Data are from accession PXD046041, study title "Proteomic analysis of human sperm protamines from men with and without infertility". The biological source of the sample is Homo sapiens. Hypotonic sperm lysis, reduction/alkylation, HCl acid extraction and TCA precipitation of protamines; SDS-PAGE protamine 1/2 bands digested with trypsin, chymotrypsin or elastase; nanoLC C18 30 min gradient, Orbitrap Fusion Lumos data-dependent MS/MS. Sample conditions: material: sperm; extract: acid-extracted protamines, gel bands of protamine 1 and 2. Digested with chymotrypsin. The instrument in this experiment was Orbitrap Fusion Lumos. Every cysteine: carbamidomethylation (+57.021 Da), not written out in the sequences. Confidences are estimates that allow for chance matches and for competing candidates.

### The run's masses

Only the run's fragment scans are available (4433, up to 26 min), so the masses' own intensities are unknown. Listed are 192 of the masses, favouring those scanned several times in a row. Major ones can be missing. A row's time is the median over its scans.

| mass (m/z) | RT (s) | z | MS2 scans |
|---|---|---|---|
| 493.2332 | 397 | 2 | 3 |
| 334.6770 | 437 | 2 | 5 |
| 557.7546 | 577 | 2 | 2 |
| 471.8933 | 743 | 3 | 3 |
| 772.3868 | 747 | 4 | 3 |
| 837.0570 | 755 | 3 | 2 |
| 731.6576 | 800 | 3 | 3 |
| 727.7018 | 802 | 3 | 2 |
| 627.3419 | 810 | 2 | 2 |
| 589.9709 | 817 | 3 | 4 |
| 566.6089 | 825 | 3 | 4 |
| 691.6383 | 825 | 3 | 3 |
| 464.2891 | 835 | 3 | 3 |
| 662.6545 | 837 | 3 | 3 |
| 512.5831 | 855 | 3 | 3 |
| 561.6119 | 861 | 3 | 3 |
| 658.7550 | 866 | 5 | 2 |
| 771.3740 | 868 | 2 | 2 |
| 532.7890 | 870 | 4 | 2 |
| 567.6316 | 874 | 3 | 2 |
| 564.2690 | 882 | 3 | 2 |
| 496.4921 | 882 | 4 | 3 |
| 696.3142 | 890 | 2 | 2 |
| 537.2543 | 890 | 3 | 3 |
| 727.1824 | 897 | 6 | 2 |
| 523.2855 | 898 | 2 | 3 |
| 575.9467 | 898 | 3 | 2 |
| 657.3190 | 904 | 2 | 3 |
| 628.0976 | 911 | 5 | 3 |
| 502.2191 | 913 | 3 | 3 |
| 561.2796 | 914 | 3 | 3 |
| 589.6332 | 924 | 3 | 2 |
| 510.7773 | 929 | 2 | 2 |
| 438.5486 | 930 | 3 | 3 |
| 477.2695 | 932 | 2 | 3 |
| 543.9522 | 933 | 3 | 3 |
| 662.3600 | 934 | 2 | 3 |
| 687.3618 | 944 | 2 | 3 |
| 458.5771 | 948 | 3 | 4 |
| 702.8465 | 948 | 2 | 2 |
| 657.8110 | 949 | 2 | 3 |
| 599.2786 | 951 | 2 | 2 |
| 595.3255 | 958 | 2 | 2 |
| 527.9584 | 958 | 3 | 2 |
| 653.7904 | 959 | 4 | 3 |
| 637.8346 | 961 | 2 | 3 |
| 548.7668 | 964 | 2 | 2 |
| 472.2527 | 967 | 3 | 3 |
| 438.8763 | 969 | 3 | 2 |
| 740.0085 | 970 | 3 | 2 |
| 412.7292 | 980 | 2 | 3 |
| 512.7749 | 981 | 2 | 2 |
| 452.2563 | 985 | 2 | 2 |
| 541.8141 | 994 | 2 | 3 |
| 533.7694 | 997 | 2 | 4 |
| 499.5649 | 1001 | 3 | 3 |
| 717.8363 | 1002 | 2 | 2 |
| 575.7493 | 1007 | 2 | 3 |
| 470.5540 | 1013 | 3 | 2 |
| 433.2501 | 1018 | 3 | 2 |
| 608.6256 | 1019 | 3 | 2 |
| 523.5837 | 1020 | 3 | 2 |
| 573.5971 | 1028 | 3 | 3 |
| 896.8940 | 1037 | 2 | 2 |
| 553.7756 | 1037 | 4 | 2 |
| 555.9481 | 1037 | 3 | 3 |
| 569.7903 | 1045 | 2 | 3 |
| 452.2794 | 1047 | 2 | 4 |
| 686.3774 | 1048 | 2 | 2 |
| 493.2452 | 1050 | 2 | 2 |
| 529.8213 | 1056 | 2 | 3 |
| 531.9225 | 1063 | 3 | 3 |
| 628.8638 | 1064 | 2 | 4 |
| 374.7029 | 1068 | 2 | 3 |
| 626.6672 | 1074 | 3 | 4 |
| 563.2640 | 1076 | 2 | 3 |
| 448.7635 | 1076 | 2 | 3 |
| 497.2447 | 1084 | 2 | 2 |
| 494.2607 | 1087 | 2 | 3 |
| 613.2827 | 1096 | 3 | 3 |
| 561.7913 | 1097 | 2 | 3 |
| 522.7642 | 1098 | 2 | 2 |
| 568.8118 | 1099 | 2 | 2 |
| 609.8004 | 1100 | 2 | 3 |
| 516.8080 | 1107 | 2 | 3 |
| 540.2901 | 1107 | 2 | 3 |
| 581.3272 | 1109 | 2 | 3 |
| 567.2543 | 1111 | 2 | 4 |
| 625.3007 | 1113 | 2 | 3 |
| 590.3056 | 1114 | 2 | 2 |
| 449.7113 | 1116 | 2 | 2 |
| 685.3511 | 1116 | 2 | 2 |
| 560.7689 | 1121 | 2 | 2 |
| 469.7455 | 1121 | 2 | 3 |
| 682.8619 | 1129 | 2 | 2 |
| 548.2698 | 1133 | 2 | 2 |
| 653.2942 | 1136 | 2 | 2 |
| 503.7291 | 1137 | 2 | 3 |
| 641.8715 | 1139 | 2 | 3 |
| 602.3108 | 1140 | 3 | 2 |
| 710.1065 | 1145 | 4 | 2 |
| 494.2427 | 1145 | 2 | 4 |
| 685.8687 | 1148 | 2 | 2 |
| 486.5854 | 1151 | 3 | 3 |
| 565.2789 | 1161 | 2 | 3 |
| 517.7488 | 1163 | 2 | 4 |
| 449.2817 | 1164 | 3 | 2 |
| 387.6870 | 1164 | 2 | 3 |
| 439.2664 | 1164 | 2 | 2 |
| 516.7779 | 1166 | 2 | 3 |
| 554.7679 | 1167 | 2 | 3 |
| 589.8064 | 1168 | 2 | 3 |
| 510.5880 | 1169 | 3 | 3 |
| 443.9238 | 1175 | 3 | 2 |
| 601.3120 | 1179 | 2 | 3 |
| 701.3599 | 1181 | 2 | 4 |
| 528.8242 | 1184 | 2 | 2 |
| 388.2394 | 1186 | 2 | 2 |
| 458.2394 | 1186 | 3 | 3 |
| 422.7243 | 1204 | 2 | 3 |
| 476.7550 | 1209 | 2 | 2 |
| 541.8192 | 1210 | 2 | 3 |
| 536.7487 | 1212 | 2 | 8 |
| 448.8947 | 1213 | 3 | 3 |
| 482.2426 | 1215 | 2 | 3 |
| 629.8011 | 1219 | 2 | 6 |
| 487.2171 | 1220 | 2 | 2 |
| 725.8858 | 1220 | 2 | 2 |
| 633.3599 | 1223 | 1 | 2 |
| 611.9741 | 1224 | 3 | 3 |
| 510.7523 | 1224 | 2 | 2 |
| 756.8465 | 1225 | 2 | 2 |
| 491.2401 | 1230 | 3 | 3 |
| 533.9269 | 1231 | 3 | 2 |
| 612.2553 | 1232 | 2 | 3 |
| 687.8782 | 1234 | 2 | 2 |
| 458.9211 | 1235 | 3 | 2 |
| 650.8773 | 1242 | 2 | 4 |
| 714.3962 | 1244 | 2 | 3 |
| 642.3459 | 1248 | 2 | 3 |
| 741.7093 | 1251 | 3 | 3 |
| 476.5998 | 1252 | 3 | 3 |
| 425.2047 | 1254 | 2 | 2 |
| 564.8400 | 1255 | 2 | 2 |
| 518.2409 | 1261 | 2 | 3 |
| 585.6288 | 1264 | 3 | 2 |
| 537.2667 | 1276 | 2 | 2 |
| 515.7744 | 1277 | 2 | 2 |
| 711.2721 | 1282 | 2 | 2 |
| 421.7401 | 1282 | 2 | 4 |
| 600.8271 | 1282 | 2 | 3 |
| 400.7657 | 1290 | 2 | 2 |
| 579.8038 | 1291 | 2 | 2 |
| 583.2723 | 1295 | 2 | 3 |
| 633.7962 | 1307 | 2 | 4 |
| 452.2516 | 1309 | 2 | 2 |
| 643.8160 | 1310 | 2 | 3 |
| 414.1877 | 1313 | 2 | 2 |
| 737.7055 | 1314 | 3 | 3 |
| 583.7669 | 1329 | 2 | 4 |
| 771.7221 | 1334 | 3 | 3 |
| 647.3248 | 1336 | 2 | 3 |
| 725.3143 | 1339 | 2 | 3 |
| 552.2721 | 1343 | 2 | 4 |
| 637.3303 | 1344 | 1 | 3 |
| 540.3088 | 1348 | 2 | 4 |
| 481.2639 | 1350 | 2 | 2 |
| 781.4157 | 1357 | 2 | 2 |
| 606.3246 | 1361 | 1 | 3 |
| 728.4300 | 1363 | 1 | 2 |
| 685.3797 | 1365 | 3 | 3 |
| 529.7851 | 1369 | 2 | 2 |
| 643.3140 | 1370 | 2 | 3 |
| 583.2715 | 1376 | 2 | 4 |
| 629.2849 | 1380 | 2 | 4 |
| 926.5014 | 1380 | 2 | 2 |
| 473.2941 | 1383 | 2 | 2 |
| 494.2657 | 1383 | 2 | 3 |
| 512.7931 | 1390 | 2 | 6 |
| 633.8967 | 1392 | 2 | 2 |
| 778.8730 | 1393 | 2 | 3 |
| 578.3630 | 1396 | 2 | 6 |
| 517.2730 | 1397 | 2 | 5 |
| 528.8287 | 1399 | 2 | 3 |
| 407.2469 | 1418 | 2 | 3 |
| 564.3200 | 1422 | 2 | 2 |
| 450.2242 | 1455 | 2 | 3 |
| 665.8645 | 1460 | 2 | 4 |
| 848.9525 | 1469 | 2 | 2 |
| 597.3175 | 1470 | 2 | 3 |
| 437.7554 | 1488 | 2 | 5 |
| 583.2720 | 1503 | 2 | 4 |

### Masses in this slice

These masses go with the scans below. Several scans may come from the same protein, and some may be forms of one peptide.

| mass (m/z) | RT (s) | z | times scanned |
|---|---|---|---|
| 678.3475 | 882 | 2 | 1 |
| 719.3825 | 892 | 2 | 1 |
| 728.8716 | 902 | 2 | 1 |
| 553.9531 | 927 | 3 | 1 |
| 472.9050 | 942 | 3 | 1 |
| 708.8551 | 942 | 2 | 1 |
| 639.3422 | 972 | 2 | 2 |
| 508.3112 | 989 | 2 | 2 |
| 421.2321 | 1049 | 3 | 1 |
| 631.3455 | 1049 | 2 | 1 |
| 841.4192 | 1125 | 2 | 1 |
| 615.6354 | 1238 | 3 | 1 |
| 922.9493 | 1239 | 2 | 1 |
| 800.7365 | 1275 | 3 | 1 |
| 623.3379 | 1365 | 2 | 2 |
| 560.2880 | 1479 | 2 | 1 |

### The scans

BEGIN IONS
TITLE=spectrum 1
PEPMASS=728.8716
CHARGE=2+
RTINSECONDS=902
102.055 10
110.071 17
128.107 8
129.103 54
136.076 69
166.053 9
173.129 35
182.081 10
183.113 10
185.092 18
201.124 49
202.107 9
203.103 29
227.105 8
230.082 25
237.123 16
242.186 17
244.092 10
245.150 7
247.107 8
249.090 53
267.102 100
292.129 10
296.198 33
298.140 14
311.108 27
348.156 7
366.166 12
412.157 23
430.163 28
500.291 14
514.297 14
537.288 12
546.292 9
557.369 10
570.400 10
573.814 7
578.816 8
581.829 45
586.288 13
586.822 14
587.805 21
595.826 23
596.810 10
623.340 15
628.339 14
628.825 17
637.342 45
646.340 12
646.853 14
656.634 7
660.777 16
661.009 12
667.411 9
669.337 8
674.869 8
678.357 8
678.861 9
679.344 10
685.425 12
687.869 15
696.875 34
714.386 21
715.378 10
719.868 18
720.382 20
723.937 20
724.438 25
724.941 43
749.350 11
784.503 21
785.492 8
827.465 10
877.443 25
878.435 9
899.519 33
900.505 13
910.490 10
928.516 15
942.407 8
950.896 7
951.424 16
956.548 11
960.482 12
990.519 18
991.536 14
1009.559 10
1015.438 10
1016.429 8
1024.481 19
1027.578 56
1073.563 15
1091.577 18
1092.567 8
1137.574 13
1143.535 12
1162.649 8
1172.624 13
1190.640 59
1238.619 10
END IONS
Marked peaks: 102.055 y1-H2O+, 136.076 Y immonium, 173.129 a2+, 183.113 b2-H2O+, 201.124 b2+, 203.103 y2-CH4SO+, 242.186 internal IK, 244.092 internal DGA, 249.090 y2-H2O+, 267.102 y2+, 292.129 internal GAY, 296.198 b3-H2O+, 311.108 internal YM(+15.99), 366.166 y3-CH4SO+, 412.157 y3-H2O+, 430.163 y3+, 514.297 b10++, 570.400 b5+, 586.822 b11-H2O++, 595.826 b11++, 628.825 y11++, 667.411 b6-H2O+, 669.337 b12++, 679.344 y12++, 685.425 b6+, 696.875 precursor-CH4SO++, 719.868 precursor-H2O++, 784.503 b7+, 899.519 b8+, 956.548 b9+, 1009.559 b10-H2O+, 1015.438 y9+, 1027.578 b10+, 1143.535 y10+, 1162.649 a11+, 1172.624 b11-H2O+, 1190.640 b11+, 1238.619 y11-H2O+
Sequence: VTIKKDVDGAYM(+15.99)T (prob. 99%)
Protein: Keratin, type II cytoskeletal 1 (KRT1, P04264) (or a close relative), a common contaminant

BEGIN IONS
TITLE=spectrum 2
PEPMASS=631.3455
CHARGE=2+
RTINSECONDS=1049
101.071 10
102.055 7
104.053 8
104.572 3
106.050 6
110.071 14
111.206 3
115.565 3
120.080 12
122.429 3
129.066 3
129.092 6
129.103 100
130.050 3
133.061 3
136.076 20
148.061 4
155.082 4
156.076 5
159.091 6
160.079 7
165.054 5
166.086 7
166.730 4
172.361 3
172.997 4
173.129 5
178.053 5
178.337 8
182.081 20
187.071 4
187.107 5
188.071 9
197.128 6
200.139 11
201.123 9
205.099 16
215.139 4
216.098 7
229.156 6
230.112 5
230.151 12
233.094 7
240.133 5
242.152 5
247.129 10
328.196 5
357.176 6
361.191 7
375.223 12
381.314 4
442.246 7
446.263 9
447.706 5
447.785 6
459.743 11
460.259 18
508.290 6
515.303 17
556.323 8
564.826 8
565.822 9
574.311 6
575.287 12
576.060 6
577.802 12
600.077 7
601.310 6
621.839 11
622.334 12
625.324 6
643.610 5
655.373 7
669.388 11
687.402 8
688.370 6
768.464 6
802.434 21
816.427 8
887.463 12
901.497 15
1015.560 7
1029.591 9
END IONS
Marked peaks: 101.071 Q immonium, 104.053 M immonium, 205.099 a2+, 233.094 b2+, 247.129 y2+, 328.196 internal QAK, 357.176 internal DLQ, 361.191 b3+, 375.223 y3+, 442.246 b4-H2O+, 446.263 y4+, 460.259 b4+, 508.290 b9++, 515.303 y9++, 564.826 b10++, 565.822 y10++, 574.311 y5+, 575.287 b5+, 622.334 precursor-H2O++, 669.388 y6-H2O+, 687.402 y6+, 688.370 b6+, 802.434 y7+, 816.427 b7+, 887.463 b8+, 901.497 y8+, 1015.560 b9+, 1029.591 y9+
Sequence: MTKVDLQAKLD (prob. 99%)
Protein: Keratin, type II cytoskeletal 1 (KRT1, P04264) (or a close relative), a common contaminant

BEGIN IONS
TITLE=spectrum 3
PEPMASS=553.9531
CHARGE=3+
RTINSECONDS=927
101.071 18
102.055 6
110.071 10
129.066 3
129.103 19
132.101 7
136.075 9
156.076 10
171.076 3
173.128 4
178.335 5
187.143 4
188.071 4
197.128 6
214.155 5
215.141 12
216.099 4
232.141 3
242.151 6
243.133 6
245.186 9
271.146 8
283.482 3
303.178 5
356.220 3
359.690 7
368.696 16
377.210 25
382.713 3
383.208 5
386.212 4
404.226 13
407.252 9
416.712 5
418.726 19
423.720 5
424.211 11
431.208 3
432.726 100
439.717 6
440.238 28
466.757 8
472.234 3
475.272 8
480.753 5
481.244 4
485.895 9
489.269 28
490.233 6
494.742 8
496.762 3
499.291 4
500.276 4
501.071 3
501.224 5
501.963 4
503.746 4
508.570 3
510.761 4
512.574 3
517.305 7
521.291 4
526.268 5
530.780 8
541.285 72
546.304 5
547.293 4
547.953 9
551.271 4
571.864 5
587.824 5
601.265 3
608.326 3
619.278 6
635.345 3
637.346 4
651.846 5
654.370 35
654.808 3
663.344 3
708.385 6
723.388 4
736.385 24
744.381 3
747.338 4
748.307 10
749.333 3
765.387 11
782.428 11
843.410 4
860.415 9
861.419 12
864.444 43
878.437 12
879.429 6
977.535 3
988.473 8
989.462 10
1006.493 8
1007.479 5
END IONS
Marked peaks: 101.071 a1+, 102.055 E immonium, 110.071 H immonium, 136.075 Y immonium, 156.076 y1+, 216.099 b2+, 271.146 y5++, 382.713 y7-H2O++, 383.208 y7-NH3++, 431.208 b7-NH3++, 439.717 b7++, 440.238 y4+, 490.233 b4-NH3+, 494.742 b8-H2O++, 503.746 b8++, 541.285 y5+, 547.953 precursor-H2O+++, 619.278 b5-NH3+, 637.346 y6-NH3+, 654.370 y6+, 744.381 b13-NH3++, 747.338 b6-H2O+, 748.307 b6-NH3+, 782.428 y7+, 860.415 b7-H2O+, 878.437 b7+, 988.473 b8-H2O+, 989.462 b8-NH3+, 1006.493 b8+
Sequence: QSKYEELQITAGRH (prob. 90%)
Protein: Keratin, type II cytoskeletal 1 (KRT1, P04264) (or a close relative), a common contaminant

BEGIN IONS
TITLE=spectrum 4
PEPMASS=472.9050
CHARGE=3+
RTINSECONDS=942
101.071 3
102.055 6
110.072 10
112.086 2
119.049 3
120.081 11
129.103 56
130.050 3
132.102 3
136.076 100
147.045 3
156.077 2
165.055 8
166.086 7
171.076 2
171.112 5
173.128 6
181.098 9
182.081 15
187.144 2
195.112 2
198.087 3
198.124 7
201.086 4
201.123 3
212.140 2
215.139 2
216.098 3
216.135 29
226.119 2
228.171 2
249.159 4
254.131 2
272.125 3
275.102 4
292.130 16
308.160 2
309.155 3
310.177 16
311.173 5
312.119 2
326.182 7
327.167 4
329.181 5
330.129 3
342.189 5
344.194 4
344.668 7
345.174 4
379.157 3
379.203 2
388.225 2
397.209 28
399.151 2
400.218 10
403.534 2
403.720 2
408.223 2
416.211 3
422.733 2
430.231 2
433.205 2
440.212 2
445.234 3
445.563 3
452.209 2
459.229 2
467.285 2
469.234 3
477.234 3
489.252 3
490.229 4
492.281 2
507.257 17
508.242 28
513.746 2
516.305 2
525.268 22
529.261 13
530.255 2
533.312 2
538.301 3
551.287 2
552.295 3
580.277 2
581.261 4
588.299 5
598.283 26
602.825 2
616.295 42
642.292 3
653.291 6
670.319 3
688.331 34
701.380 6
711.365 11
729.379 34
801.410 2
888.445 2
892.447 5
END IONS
Marked peaks: 101.071 Q immonium, 102.055 E immonium, 136.076 Y immonium, 173.128 internal SL-CO, 182.081 y1+, 198.087 internal QS-H2O, 198.124 internal SK-H2O, 201.086 internal AE, 201.123 internal SL, 216.098 internal QS, 216.135 internal SK, 254.131 y4-H2O++, 272.125 internal AEA, 292.130 internal YQ, 310.177 y2+, 311.173 b3-H2O+, 312.119 internal EAE-H2O, 326.182 internal QSK-H2O, 329.181 b3+, 330.129 internal EAE, 344.194 internal QSK, 344.668 y5++, 379.203 y3-H2O+, 397.209 y3+, 400.218 b4+, 507.257 y4-H2O+, 508.242 y4-NH3+, 525.268 y4+, 529.261 b5+, 588.299 a6+, 598.283 b6-H2O+, 616.295 b6+, 670.319 y5-H2O+, 688.331 y5+, 701.380 a7+, 711.365 b7-H2O+, 729.379 b7+, 801.410 y6+, 888.445 y7+, 892.447 b8+
Sequence: KAEAESLYQSKY (prob. 99%)
Protein: Keratin, type II cytoskeletal 1 (KRT1, P04264) (or a close relative), a common contaminant

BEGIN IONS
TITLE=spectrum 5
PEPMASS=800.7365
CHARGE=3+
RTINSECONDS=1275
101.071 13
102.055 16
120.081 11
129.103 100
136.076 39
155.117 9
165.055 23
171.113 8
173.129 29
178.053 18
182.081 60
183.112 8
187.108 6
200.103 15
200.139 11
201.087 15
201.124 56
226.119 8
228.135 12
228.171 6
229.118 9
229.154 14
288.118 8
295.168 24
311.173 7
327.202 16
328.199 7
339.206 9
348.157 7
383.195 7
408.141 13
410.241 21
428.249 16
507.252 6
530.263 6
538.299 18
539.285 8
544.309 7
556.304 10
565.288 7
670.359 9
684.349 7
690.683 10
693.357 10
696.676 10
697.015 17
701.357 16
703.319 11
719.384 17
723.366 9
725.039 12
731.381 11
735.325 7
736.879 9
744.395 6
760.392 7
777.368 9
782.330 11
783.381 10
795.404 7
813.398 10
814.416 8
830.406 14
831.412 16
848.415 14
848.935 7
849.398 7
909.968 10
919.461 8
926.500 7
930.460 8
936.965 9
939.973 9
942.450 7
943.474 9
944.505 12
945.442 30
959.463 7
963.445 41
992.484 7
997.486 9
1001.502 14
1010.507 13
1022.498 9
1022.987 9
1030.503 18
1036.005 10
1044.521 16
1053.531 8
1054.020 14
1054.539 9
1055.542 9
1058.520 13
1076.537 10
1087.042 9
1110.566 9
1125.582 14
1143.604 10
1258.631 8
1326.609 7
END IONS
Marked peaks: 101.071 Q immonium, 102.055 a1+, 136.076 Y immonium, 182.081 y1+, 200.103 internal AQ, 200.139 internal KA, 201.087 internal AE, 201.124 a2+, 228.171 internal VK, 229.118 b2+, 288.118 internal AES, 295.168 y2+, 328.199 internal KAQ, 339.206 b3-H2O+, 408.141 internal YED, 410.241 b4-H2O+, 428.249 b4+, 530.263 b9-NH3++, 538.299 b5-H2O+, 539.285 b5-NH3+, 556.304 b5+, 565.288 b10-H2O++, 693.357 b12-H2O++, 701.357 b6-H2O+, 719.384 b6+, 736.879 b13-H2O++, 830.406 b7-H2O+, 848.415 b7+, 909.968 b16++, 936.965 b17-NH3++, 945.442 b8-H2O+, 963.445 b8+, 997.486 y9+, 1001.502 b18-NH3++, 1022.498 y18++, 1044.521 b19-H2O++, 1053.531 b19++, 1058.520 b9-H2O+, 1076.537 b9+, 1125.582 y10+
Sequence: EVKAQYEDIAQKSKAEAESLY (prob. 99%)
Protein: Keratin, type II cytoskeletal 1 (KRT1, P04264) (or a close relative), a common contaminant

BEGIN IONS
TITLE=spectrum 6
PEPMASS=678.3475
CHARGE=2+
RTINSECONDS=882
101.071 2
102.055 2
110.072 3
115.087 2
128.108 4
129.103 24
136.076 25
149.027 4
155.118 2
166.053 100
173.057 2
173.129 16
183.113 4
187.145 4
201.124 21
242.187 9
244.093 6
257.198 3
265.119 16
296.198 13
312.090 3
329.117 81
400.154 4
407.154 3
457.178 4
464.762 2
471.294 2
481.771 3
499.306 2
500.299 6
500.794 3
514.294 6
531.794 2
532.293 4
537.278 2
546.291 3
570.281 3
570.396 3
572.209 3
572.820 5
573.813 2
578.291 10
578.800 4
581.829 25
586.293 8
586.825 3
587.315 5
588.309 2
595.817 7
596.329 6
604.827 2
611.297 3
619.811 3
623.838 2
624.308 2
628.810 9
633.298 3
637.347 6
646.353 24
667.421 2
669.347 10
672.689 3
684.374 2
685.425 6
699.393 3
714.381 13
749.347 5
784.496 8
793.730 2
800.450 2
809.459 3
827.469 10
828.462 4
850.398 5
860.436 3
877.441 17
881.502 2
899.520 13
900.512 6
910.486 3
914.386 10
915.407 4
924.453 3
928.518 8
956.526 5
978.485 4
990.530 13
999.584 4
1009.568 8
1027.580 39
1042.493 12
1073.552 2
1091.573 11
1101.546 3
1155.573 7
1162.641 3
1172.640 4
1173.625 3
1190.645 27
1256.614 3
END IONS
Relative to scan 1, this peptide measures about 101.05 Da lighter. Recurring here: scan 1's b2+, b5+, b6+, b7+, b8+, b10+, b10++ and b11+. Shifted by that mass, divided by the ion's charge: that scan's y2+ to 166.053 (y1+ here), y3+ to 329.117 (y2+ here), y9+ to 914.386 (y8+ here), y10+ to 1042.493 (y9+ here), y11++ to 578.291 (y10++ here).
Marked peaks: 102.055 y1-CH4SO+, 136.076 Y immonium, 166.053 y1+, 173.057 internal DG, 173.129 a2+, 183.113 b2-H2O+, 201.124 b2+, 242.187 internal IK, 244.093 internal DGA, 257.198 internal KK, 265.119 y2-CH4SO+, 296.198 b3-H2O+, 329.117 y2+, 400.154 y3+, 407.154 internal DGAY, 457.178 y4+, 471.294 internal KKDV, 514.294 b10++, 546.291 y10-CH4SO++, 570.396 b5+, 572.209 y5+, 578.291 y10++, 586.825 b11-H2O++, 587.315 b11-NH3++, 619.811 y11-H2O++, 628.810 y11++, 646.353 precursor-CH4SO++, 667.421 b6-H2O+, 669.347 precursor-H2O++, 685.425 b6+, 784.496 b7+, 850.398 y8-CH4SO+, 881.502 b8-H2O+, 899.520 b8+, 914.386 y8+, 978.485 y9-CH4SO+, 999.584 a10+, 1009.568 b10-H2O+, 1027.580 b10+, 1042.493 y9+, 1091.573 y10-CH4SO+, 1155.573 y10+, 1162.641 a11+, 1172.640 b11-H2O+, 1173.625 b11-NH3+, 1190.645 b11+, 1256.614 y11+
Sequence: VTIKKDVDGAYM(+15.99) (prob. 99%)
Protein: Keratin, type II cytoskeletal 1 (KRT1, P04264) (or a close relative), a common contaminant

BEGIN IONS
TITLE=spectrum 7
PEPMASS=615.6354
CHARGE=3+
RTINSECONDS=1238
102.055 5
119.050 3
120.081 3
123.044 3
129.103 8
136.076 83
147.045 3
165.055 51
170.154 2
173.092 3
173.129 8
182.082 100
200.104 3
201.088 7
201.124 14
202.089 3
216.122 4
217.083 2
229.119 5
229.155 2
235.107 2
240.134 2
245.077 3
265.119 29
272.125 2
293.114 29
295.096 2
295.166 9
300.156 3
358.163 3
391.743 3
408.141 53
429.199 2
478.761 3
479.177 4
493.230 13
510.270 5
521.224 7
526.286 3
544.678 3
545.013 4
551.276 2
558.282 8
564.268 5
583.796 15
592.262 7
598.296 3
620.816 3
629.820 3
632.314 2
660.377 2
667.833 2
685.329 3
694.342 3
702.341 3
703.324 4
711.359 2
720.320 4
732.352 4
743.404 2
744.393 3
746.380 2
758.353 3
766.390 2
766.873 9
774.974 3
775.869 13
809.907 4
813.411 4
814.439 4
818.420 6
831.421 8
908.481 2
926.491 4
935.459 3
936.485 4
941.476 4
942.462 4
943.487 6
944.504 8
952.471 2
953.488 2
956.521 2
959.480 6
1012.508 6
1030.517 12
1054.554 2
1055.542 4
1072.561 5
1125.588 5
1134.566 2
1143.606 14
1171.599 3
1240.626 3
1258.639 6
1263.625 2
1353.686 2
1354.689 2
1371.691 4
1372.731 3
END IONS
Compared with scan 5, this peptide measures about 555.30 Da lighter. The peaks in common include scan 5's y1+, y2+ and y10+. Moved by the same mass, divided by the ion's charge: scan 5's b7+ to 293.114 (b2+ here), b8+ to 408.141 (b3+ here), b9+ to 521.224 (b4+ here), b16++ to 632.314 (b11++ here), b19++ to 775.869 (b14++ here).
Marked peaks: 102.055 E immonium, 136.076 Y immonium, 173.092 internal AE-CO, 173.129 internal SL-CO, 182.082 y1+, 200.104 internal AQ, 201.088 internal AE, 201.124 internal SL, 217.083 internal ES, 229.119 internal DI, 245.077 internal ED, 265.119 a2+, 272.125 internal AEA, 293.114 b2+, 295.166 y2+, 300.156 internal DIA, 358.163 internal EDI, 408.141 b3+, 429.199 internal EDIA, 493.230 y4-H2O+, 521.224 b4+, 564.268 y5-H2O+, 592.262 b5+, 632.314 b11++, 667.833 b12++, 720.320 b6+, 732.352 b13++, 766.873 b14-H2O++, 775.869 b14++, 935.459 b8+, 1125.588 y10+, 1134.566 b10+, 1263.625 b11+
Sequence: YEDIAQKSKAEAESLY (prob. 99%)
Protein: Keratin, type II cytoskeletal 1 (KRT1, P04264) (or a close relative), a common contaminant

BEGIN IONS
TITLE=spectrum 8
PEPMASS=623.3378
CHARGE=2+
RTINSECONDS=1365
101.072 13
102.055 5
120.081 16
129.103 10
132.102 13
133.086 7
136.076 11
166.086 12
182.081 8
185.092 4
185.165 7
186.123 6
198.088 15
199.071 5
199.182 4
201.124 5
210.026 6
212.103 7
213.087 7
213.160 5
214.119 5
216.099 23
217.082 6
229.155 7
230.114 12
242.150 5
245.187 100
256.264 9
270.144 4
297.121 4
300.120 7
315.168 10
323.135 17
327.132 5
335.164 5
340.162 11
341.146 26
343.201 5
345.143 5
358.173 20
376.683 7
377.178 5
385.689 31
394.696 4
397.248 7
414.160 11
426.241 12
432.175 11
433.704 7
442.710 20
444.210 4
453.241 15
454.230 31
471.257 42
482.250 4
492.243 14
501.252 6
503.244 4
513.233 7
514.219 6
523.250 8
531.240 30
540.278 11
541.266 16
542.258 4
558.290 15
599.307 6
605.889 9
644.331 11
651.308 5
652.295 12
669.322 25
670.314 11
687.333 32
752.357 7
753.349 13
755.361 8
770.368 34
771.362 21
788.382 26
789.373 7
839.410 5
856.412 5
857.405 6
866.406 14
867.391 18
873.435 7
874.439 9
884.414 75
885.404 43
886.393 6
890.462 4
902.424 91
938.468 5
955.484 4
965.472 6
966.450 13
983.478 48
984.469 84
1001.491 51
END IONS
Marked peaks: 101.072 a1+, 102.055 E immonium, 132.102 y1+, 185.165 internal VI-CO, 186.123 internal NV-CO, 198.088 internal TN-H2O, 199.071 internal SE-H2O, 201.124 internal IS, 212.103 b2-H2O+, 213.087 b2-NH3+, 213.160 internal VI, 214.119 internal NV, 216.099 internal TN, 217.082 internal SE, 230.114 b2+, 242.150 internal QI, 245.187 y2+, 315.168 internal TNV, 327.132 internal ETN-H2O, 340.162 b3-H2O+, 341.146 b3-NH3+, 343.201 internal TQI, 345.143 internal ETN, 358.173 b3+, 432.175 internal SETN, 444.210 internal ETNV, 454.230 b4-NH3+, 471.257 b4+, 540.278 b5-H2O+, 541.266 b5-NH3+, 558.290 b5+, 669.322 b6-H2O+, 687.333 b6+, 770.368 b7-H2O+, 771.362 b7-NH3+, 788.382 b7+, 884.414 b8-H2O+, 885.404 b8-NH3+, 902.424 b8+, 983.478 b9-H2O+, 984.469 b9-NH3+, 1001.491 b9+
Sequence: QTQISETNVIL (prob. 99%)
Protein: Keratin, type II cytoskeletal 1 (KRT1, P04264) (or a close relative), a common contaminant

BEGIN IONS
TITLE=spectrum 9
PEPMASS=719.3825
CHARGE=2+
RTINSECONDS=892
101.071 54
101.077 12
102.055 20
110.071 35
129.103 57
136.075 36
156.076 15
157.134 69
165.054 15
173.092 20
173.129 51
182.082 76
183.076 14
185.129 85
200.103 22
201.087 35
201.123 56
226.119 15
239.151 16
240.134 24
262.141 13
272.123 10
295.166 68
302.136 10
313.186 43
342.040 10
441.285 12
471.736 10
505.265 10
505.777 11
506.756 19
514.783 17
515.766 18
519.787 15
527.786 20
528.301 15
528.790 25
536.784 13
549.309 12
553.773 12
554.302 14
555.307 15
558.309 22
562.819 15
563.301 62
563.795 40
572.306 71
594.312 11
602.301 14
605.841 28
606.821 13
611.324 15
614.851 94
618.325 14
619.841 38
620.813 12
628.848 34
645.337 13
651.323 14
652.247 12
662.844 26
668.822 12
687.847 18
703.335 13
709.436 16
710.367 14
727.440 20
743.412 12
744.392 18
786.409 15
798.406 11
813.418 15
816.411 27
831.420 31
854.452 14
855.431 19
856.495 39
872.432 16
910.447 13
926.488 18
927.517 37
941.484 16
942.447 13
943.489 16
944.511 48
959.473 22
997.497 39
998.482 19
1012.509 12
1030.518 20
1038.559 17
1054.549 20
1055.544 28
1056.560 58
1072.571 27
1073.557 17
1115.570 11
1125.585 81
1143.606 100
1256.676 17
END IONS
Compared with scan 7, the neutral mass is about 407.13 Da lighter. The peaks in common include scan 7's y1+, y2+ and y10+. Shifted by that mass, divided by the ion's charge: scan 7's b5+ to 185.129 (b2+ here), b6+ to 313.186 (b3+ here), b10+ to 727.440 (b7+ here), b11+ to 856.495 (b8+ here), b13++ to 528.790 (b10++ here).
Marked peaks: 101.071 Q immonium, 102.055 E immonium, 136.075 Y immonium, 157.134 a2+, 173.092 internal AE-CO, 173.129 internal SL-CO, 182.082 y1+, 183.076 internal AE-H2O, 185.129 b2+, 200.103 internal AQ, 201.087 internal AE, 201.123 internal SL, 272.123 internal AEA, 295.166 y2+, 313.186 b3+, 441.285 b4+, 519.787 b10-H2O++, 528.790 b10++, 563.301 y10++, 563.795 b11-NH3++, 572.306 b11++, 618.325 y11-H2O++, 619.841 b12-H2O++, 628.848 b12++, 662.844 y12++, 709.436 b7-H2O+, 710.367 precursor-H2O++, 727.440 b7+, 856.495 b8+, 910.447 y8+, 927.517 b9+, 997.497 y9+, 1038.559 b10-H2O+, 1056.560 b10+, 1125.585 y10+, 1143.606 b11+, 1256.676 b12+
Sequence: IAQKSKAEAESLY (prob. 99%)
Protein: Keratin, type II cytoskeletal 1 (KRT1, P04264) (or a close relative), a common contaminant

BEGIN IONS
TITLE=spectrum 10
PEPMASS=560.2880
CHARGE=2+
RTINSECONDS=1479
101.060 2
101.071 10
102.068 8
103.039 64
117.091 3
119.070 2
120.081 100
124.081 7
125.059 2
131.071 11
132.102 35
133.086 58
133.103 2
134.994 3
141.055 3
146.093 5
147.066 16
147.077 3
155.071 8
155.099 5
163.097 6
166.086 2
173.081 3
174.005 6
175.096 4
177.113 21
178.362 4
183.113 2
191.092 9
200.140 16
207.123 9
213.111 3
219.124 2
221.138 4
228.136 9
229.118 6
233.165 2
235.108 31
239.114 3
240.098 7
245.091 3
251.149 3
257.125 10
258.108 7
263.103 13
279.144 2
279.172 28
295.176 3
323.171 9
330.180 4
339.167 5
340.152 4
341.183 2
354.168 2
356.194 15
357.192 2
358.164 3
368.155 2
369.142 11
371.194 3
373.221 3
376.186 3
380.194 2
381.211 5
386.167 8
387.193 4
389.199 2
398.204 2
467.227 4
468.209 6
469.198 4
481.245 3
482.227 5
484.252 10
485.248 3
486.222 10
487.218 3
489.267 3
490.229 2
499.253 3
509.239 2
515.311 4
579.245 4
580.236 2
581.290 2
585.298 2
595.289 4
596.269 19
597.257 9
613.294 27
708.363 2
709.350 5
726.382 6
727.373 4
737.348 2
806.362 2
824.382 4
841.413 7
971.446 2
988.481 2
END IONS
Marked peaks: 101.071 Q immonium, 120.081 F immonium, 132.102 y1+, 200.140 a2+, 228.136 b2+, 279.172 y2+, 339.167 b3-NH3+, 340.152 internal EID-H2O, 356.194 b3+, 358.164 internal EID, 368.155 internal QQE-H2O, 371.194 internal QEI, 376.186 y3-H2O+, 386.167 internal QQE, 467.227 b4-NH3+, 484.252 b4+, 486.222 internal QEID, 489.267 y4-H2O+, 499.253 internal LQQE, 585.298 a5+, 595.289 b5-H2O+, 596.269 b5-NH3+, 613.294 b5+, 708.363 b6-H2O+, 709.350 b6-NH3+, 726.382 b6+, 824.382 b7-NH3+, 841.413 b7+, 971.446 b8-NH3+, 988.481 b8+
Sequence: NLQQEIDFL (prob. 99%)
Protein: Keratin, type II cytoskeletal 1 (KRT1, P04264) (or a close relative), a common contaminant

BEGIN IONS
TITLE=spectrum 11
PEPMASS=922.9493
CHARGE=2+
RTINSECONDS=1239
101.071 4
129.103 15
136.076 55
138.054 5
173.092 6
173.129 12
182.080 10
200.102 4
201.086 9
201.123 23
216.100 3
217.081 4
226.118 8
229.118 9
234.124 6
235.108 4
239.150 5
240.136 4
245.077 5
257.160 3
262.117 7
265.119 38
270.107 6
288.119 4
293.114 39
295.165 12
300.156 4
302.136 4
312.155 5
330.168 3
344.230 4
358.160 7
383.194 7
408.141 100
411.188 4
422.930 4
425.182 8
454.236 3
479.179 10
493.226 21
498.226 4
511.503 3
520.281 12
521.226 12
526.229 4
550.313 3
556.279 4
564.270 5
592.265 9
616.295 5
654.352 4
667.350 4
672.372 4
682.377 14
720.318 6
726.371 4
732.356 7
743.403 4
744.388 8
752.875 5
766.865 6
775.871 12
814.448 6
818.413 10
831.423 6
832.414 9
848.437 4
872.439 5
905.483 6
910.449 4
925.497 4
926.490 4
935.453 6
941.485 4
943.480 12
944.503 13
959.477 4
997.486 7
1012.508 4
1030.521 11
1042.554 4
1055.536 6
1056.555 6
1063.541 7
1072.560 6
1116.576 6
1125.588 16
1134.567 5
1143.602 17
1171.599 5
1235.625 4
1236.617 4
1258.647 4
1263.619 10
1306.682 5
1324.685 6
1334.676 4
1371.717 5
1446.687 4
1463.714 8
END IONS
Same neutral mass as scan 7, in a different charge state and at about the same time. Shared peaks include scan 7's b8+, b10+, b11+, b13++, b14++, y1+, y2+ and y10+.
Marked peaks: 101.071 Q immonium, 136.076 Y immonium, 173.092 internal AE-CO, 173.129 internal SL-CO, 182.080 y1+, 200.102 internal AQ, 201.086 internal AE, 201.123 internal SL, 217.081 internal ES, 229.118 internal DI, 245.077 internal ED, 257.160 internal QK, 265.119 a2+, 270.107 internal AES-H2O, 288.119 internal AES, 293.114 b2+, 295.165 y2+, 300.156 internal DIA, 312.155 internal ESL-H2O, 330.168 internal ESL, 344.230 internal KSK, 358.160 internal EDI, 408.141 b3+, 493.226 y4-H2O+, 521.226 b4+, 564.270 y5-H2O+, 592.265 b5+, 720.318 b6+, 732.356 b13++, 766.865 b14-H2O++, 775.871 b14++, 832.414 b15++, 910.449 y8+, 935.453 b8+, 997.486 y9+, 1063.541 b9+, 1116.576 b10-H2O+, 1125.588 y10+, 1134.567 b10+, 1235.625 y11-H2O+, 1236.617 y11-NH3+, 1263.619 b11+, 1306.682 y12-H2O+, 1324.685 y12+, 1334.676 b12+, 1446.687 b13-NH3+, 1463.714 b13+
Sequence: YEDIAQKSKAEAESLY (prob. 99%)
Protein: Keratin, type II cytoskeletal 1 (KRT1, P04264) (or a close relative), a common contaminant

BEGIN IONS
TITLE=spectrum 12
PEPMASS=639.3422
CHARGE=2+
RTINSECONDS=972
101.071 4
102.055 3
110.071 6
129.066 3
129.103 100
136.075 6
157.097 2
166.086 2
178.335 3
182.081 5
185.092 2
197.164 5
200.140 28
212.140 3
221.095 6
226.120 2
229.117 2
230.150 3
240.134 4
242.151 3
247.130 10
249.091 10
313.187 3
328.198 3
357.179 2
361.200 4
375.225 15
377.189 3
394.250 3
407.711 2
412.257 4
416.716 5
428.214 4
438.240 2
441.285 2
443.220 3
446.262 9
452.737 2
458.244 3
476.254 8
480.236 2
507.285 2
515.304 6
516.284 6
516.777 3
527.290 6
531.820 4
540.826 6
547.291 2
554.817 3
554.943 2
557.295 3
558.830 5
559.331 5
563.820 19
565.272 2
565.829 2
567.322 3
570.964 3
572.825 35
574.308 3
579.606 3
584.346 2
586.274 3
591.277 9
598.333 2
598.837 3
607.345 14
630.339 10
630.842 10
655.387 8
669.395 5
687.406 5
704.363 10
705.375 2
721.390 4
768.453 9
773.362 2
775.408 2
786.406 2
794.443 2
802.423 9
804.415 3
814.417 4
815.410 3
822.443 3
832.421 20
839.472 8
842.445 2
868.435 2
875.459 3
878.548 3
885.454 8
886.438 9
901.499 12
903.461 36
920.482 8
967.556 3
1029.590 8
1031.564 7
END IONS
Against scan 2, the neutral mass is about 15.99 Da heavier. Shared peaks include that scan's y3+, y4+, y6+, y7+, y8+, y9+, y9++ and y10++. Shifted by that mass: scan 2's b2+ to 249.091, b3+ to 377.189, b4+ to 476.254, b5+ to 591.277, b6+ to 704.363.
Marked peaks: 101.071 Q immonium, 185.092 b2-CH4SO+, 200.140 internal AK, 212.140 internal TK-H2O, 221.095 a2+, 229.117 y2-H2O+, 230.150 internal TK, 242.151 internal LQ, 247.130 y2+, 249.091 b2+, 313.187 b3-CH4SO+, 328.198 internal QAK, 357.179 internal DLQ, 375.225 y3+, 377.189 b3+, 407.711 b7-H2O++, 412.257 b4-CH4SO+, 416.716 b7++, 428.214 internal DLQA, 441.285 internal LQAK, 446.262 y4+, 458.244 b4-H2O+, 476.254 b4+, 507.285 b9-H2O++, 515.304 y9++, 516.284 b9++, 557.295 y5-NH3+, 563.820 b10-H2O++, 565.829 y10++, 572.825 b10++, 591.277 b5+, 607.345 precursor-CH4SO++, 630.339 precursor-H2O++, 630.842 precursor-H2O++ isotope, 669.395 y6-H2O+, 687.406 y6+, 704.363 b6+, 802.423 y7+, 814.417 b7-H2O+, 815.410 b7-NH3+, 832.421 b7+, 885.454 b8-H2O+, 886.438 b8-NH3+, 901.499 y8+, 903.461 b8+, 967.556 b9-CH4SO+, 1029.590 y9+, 1031.564 b9+
Sequence: M(+15.99)TKVDLQAKLD (prob. 99%)
Protein: Keratin, type II cytoskeletal 1 (KRT1, P04264) (or a close relative), a common contaminant

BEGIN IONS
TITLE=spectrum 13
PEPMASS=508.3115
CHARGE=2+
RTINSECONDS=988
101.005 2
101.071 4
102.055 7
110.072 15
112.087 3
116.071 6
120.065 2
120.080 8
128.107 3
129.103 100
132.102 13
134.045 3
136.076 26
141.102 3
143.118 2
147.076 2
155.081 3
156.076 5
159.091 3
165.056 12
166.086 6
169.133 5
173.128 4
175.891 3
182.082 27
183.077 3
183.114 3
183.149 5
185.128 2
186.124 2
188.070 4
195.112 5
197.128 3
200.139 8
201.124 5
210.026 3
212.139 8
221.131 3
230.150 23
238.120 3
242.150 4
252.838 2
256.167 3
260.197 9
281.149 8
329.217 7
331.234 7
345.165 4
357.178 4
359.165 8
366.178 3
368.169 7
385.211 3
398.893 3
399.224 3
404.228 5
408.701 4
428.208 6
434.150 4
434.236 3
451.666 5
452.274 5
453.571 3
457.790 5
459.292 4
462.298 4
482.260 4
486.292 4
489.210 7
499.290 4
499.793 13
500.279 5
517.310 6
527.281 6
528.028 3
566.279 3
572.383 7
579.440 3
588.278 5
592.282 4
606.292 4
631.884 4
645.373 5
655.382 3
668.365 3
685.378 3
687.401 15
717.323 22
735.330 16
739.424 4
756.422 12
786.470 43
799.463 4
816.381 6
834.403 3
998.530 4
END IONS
Marked peaks: 101.071 Q immonium, 132.102 y1+, 212.139 b2-H2O+, 230.150 b2+, 260.197 y2+, 329.217 b3+, 331.234 y3+, 357.178 internal DLQ, 457.790 y8++, 459.292 y4+, 499.793 precursor-NH3++, 572.383 y5+, 668.365 b6-NH3+, 685.378 b6+, 687.401 y6+, 756.422 b7+, 786.470 y7+
Sequence: TKVDLQAKL (prob. 99%)
Protein: Keratin, type II cytoskeletal 1 (KRT1, P04264) (or a close relative), a common contaminant

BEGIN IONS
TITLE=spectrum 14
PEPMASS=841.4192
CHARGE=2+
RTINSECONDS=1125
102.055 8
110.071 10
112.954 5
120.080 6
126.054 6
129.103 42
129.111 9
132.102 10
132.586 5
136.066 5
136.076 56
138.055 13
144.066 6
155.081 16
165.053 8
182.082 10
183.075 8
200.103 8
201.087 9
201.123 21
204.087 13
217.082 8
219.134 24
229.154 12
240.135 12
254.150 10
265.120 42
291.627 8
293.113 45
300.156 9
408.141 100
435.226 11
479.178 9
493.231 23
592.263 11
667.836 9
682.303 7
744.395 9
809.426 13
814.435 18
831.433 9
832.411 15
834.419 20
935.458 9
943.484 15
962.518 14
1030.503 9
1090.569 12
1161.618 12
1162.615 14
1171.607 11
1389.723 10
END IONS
Compared with scan 11, this peptide measures about 163.06 Da lighter. Shared peaks include scan 11's b2+, b3+, b5+ and b8+. Moved by the same mass: scan 11's y2+ to 132.102 (y1+ here), y9+ to 834.419 (y8+ here), y10+ to 962.518 (y9+ here), y12+ to 1161.618 (y11+ here).
Marked peaks: 102.055 E immonium, 132.102 y1+, 136.076 Y immonium, 183.075 internal AE-H2O, 200.103 internal AQ, 201.087 internal AE, 201.123 y2-H2O+, 217.082 internal ES, 219.134 y2+, 265.120 a2+, 293.113 b2+, 300.156 internal DIA, 408.141 b3+, 592.263 b5+, 667.836 b12++, 832.411 precursor-H2O++, 834.419 y8+, 935.458 b8+, 962.518 y9+, 1090.569 y10+, 1161.618 y11+, 1162.615 y11+ isotope, 1389.723 y13+
Sequence: YEDIAQKSKAEAESL (prob. 99%)
Protein: Keratin, type II cytoskeletal 1 (KRT1, P04264) (or a close relative), a common contaminant

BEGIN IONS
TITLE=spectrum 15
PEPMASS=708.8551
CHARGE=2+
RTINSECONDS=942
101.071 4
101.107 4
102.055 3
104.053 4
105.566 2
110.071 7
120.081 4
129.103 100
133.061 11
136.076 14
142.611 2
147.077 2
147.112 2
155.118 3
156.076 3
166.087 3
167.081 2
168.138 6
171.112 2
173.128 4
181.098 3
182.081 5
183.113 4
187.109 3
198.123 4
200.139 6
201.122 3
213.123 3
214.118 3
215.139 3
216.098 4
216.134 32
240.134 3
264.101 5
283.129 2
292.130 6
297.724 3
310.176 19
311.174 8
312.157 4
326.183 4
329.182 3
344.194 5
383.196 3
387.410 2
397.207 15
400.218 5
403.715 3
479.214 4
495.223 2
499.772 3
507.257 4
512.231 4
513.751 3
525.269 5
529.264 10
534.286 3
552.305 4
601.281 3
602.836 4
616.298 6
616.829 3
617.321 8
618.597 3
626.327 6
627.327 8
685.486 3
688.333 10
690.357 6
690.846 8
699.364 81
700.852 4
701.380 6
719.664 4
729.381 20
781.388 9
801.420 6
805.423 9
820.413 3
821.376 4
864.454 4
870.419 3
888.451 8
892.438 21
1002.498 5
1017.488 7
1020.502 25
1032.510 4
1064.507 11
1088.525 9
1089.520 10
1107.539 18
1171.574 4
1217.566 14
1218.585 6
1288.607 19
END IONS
Same neutral mass as scan 4, in a different charge state and at about the same time. The peaks in common include scan 4's b8+, y1+, y2+, y3+, y4+, y5+, y6+ and y7+.
Marked peaks: 101.071 Q immonium, 101.107 a1+, 102.055 E immonium, 136.076 Y immonium, 182.081 y1+, 183.113 b2-NH3+, 200.139 b2+, 310.176 y2+, 311.174 b3-H2O+, 312.157 b3-NH3+, 326.183 internal QSK-H2O, 329.182 b3+, 344.194 internal QSK, 383.196 b4-NH3+, 397.207 y3+, 400.218 b4+, 507.257 y4-H2O+, 512.231 b5-NH3+, 525.269 y4+, 529.264 b5+, 616.298 b6+, 688.333 y5+, 701.380 a7+, 729.381 b7+, 801.420 y6+, 870.419 y7-H2O+, 888.451 y7+, 892.438 b8+, 1002.498 b9-H2O+, 1017.488 y8+, 1020.502 b9+, 1088.525 y9+, 1089.520 b10-H2O+, 1107.539 b10+, 1217.566 y10+, 1218.585 b11-NH3+, 1288.607 y11+
Sequence: KAEAESLYQSKY (prob. 99%)
Protein: Keratin, type II cytoskeletal 1 (KRT1, P04264) (or a close relative), a common contaminant

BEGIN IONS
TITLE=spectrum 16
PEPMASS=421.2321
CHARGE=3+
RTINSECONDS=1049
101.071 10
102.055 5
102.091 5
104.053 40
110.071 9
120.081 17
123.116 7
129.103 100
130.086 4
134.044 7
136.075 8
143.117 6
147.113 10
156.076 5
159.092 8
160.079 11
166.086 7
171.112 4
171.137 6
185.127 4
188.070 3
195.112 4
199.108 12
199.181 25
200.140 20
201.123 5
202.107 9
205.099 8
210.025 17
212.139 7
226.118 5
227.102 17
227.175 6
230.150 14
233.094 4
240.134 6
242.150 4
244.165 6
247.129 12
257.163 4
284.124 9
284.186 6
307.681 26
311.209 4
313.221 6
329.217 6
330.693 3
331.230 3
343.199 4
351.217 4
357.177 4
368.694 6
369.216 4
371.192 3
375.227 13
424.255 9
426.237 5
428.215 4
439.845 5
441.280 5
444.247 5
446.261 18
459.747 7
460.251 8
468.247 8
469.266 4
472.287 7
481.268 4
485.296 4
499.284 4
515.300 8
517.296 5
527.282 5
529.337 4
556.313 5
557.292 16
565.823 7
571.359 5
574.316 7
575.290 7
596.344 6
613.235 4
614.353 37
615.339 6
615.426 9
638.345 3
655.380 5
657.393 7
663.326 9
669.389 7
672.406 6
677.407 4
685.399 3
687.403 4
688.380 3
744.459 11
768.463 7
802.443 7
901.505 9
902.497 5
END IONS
Same neutral mass as scan 2, at another charge and at about the same time. Recurring here: that scan's y3+, y4+, y5+, y6+, y7+, y8+, y9++ and y10++.
Marked peaks: 101.071 Q immonium, 104.053 M immonium, 134.044 y1+, 205.099 a2+, 233.094 b2+, 247.129 y2+, 311.209 internal TKV-H2O, 313.221 internal AKL, 329.217 internal TKV, 343.199 internal KVD, 357.177 internal DLQ, 375.227 y3+, 428.215 internal DLQA, 441.280 internal LQAK, 444.247 internal TKVD, 446.261 y4+, 460.251 b4+, 499.284 b9-H2O++, 515.300 y9++, 556.313 y5-H2O+, 557.292 y5-NH3+, 565.823 y10++, 574.316 y5+, 575.290 b5+, 669.389 y6-H2O+, 687.403 y6+, 688.380 b6+, 802.443 y7+, 901.505 y8+
Sequence: MTKVDLQAKLD (prob. 99%)
Protein: Keratin, type II cytoskeletal 1 (KRT1, P04264) (or a close relative), a common contaminant

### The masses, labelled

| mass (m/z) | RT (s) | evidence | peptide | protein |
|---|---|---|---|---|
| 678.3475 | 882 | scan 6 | VTIKKDVDGAYM(+15.99) | KRT1 (or a close relative), a contaminant |
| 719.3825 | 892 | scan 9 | IAQKSKAEAESLY | KRT1 (or a close relative), a contaminant |
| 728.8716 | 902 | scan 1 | VTIKKDVDGAYM(+15.99)T | KRT1 (or a close relative), a contaminant |
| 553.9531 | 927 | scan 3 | QSKYEELQITAGRH | KRT1 (or a close relative), a contaminant |
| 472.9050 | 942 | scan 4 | KAEAESLYQSKY | KRT1 (or a close relative), a contaminant |
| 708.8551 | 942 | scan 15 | KAEAESLYQSKY | KRT1 (or a close relative), a contaminant |
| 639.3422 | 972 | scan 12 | M(+15.99)TKVDLQAKLD | KRT1 (or a close relative), a contaminant |
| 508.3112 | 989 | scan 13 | TKVDLQAKL | KRT1 (or a close relative), a contaminant |
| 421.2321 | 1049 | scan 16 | MTKVDLQAKLD | KRT1 (or a close relative), a contaminant |
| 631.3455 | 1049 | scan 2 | MTKVDLQAKLD | KRT1 (or a close relative), a contaminant |
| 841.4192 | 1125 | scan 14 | YEDIAQKSKAEAESL | KRT1 (or a close relative), a contaminant |
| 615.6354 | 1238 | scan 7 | YEDIAQKSKAEAESLY | KRT1 (or a close relative), a contaminant |
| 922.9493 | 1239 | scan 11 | YEDIAQKSKAEAESLY | KRT1 (or a close relative), a contaminant |
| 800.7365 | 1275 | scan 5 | EVKAQYEDIAQKSKAEAESLY | KRT1 (or a close relative), a contaminant |
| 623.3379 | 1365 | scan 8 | QTQISETNVIL | KRT1 (or a close relative), a contaminant |
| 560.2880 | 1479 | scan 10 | NLQQEIDFL | KRT1 (or a close relative), a contaminant |

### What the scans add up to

- Scans 1, 2, 3, 4, 5, 6, 7, 8, 9, 10, 11, 12, 13, 14, 15 and 16: 12 peptides of Keratin, type II cytoskeletal 1 (KRT1, P04264), a common contaminant. These scans cover residues 285-315, 327-337 and 353-387 of its 644 residues.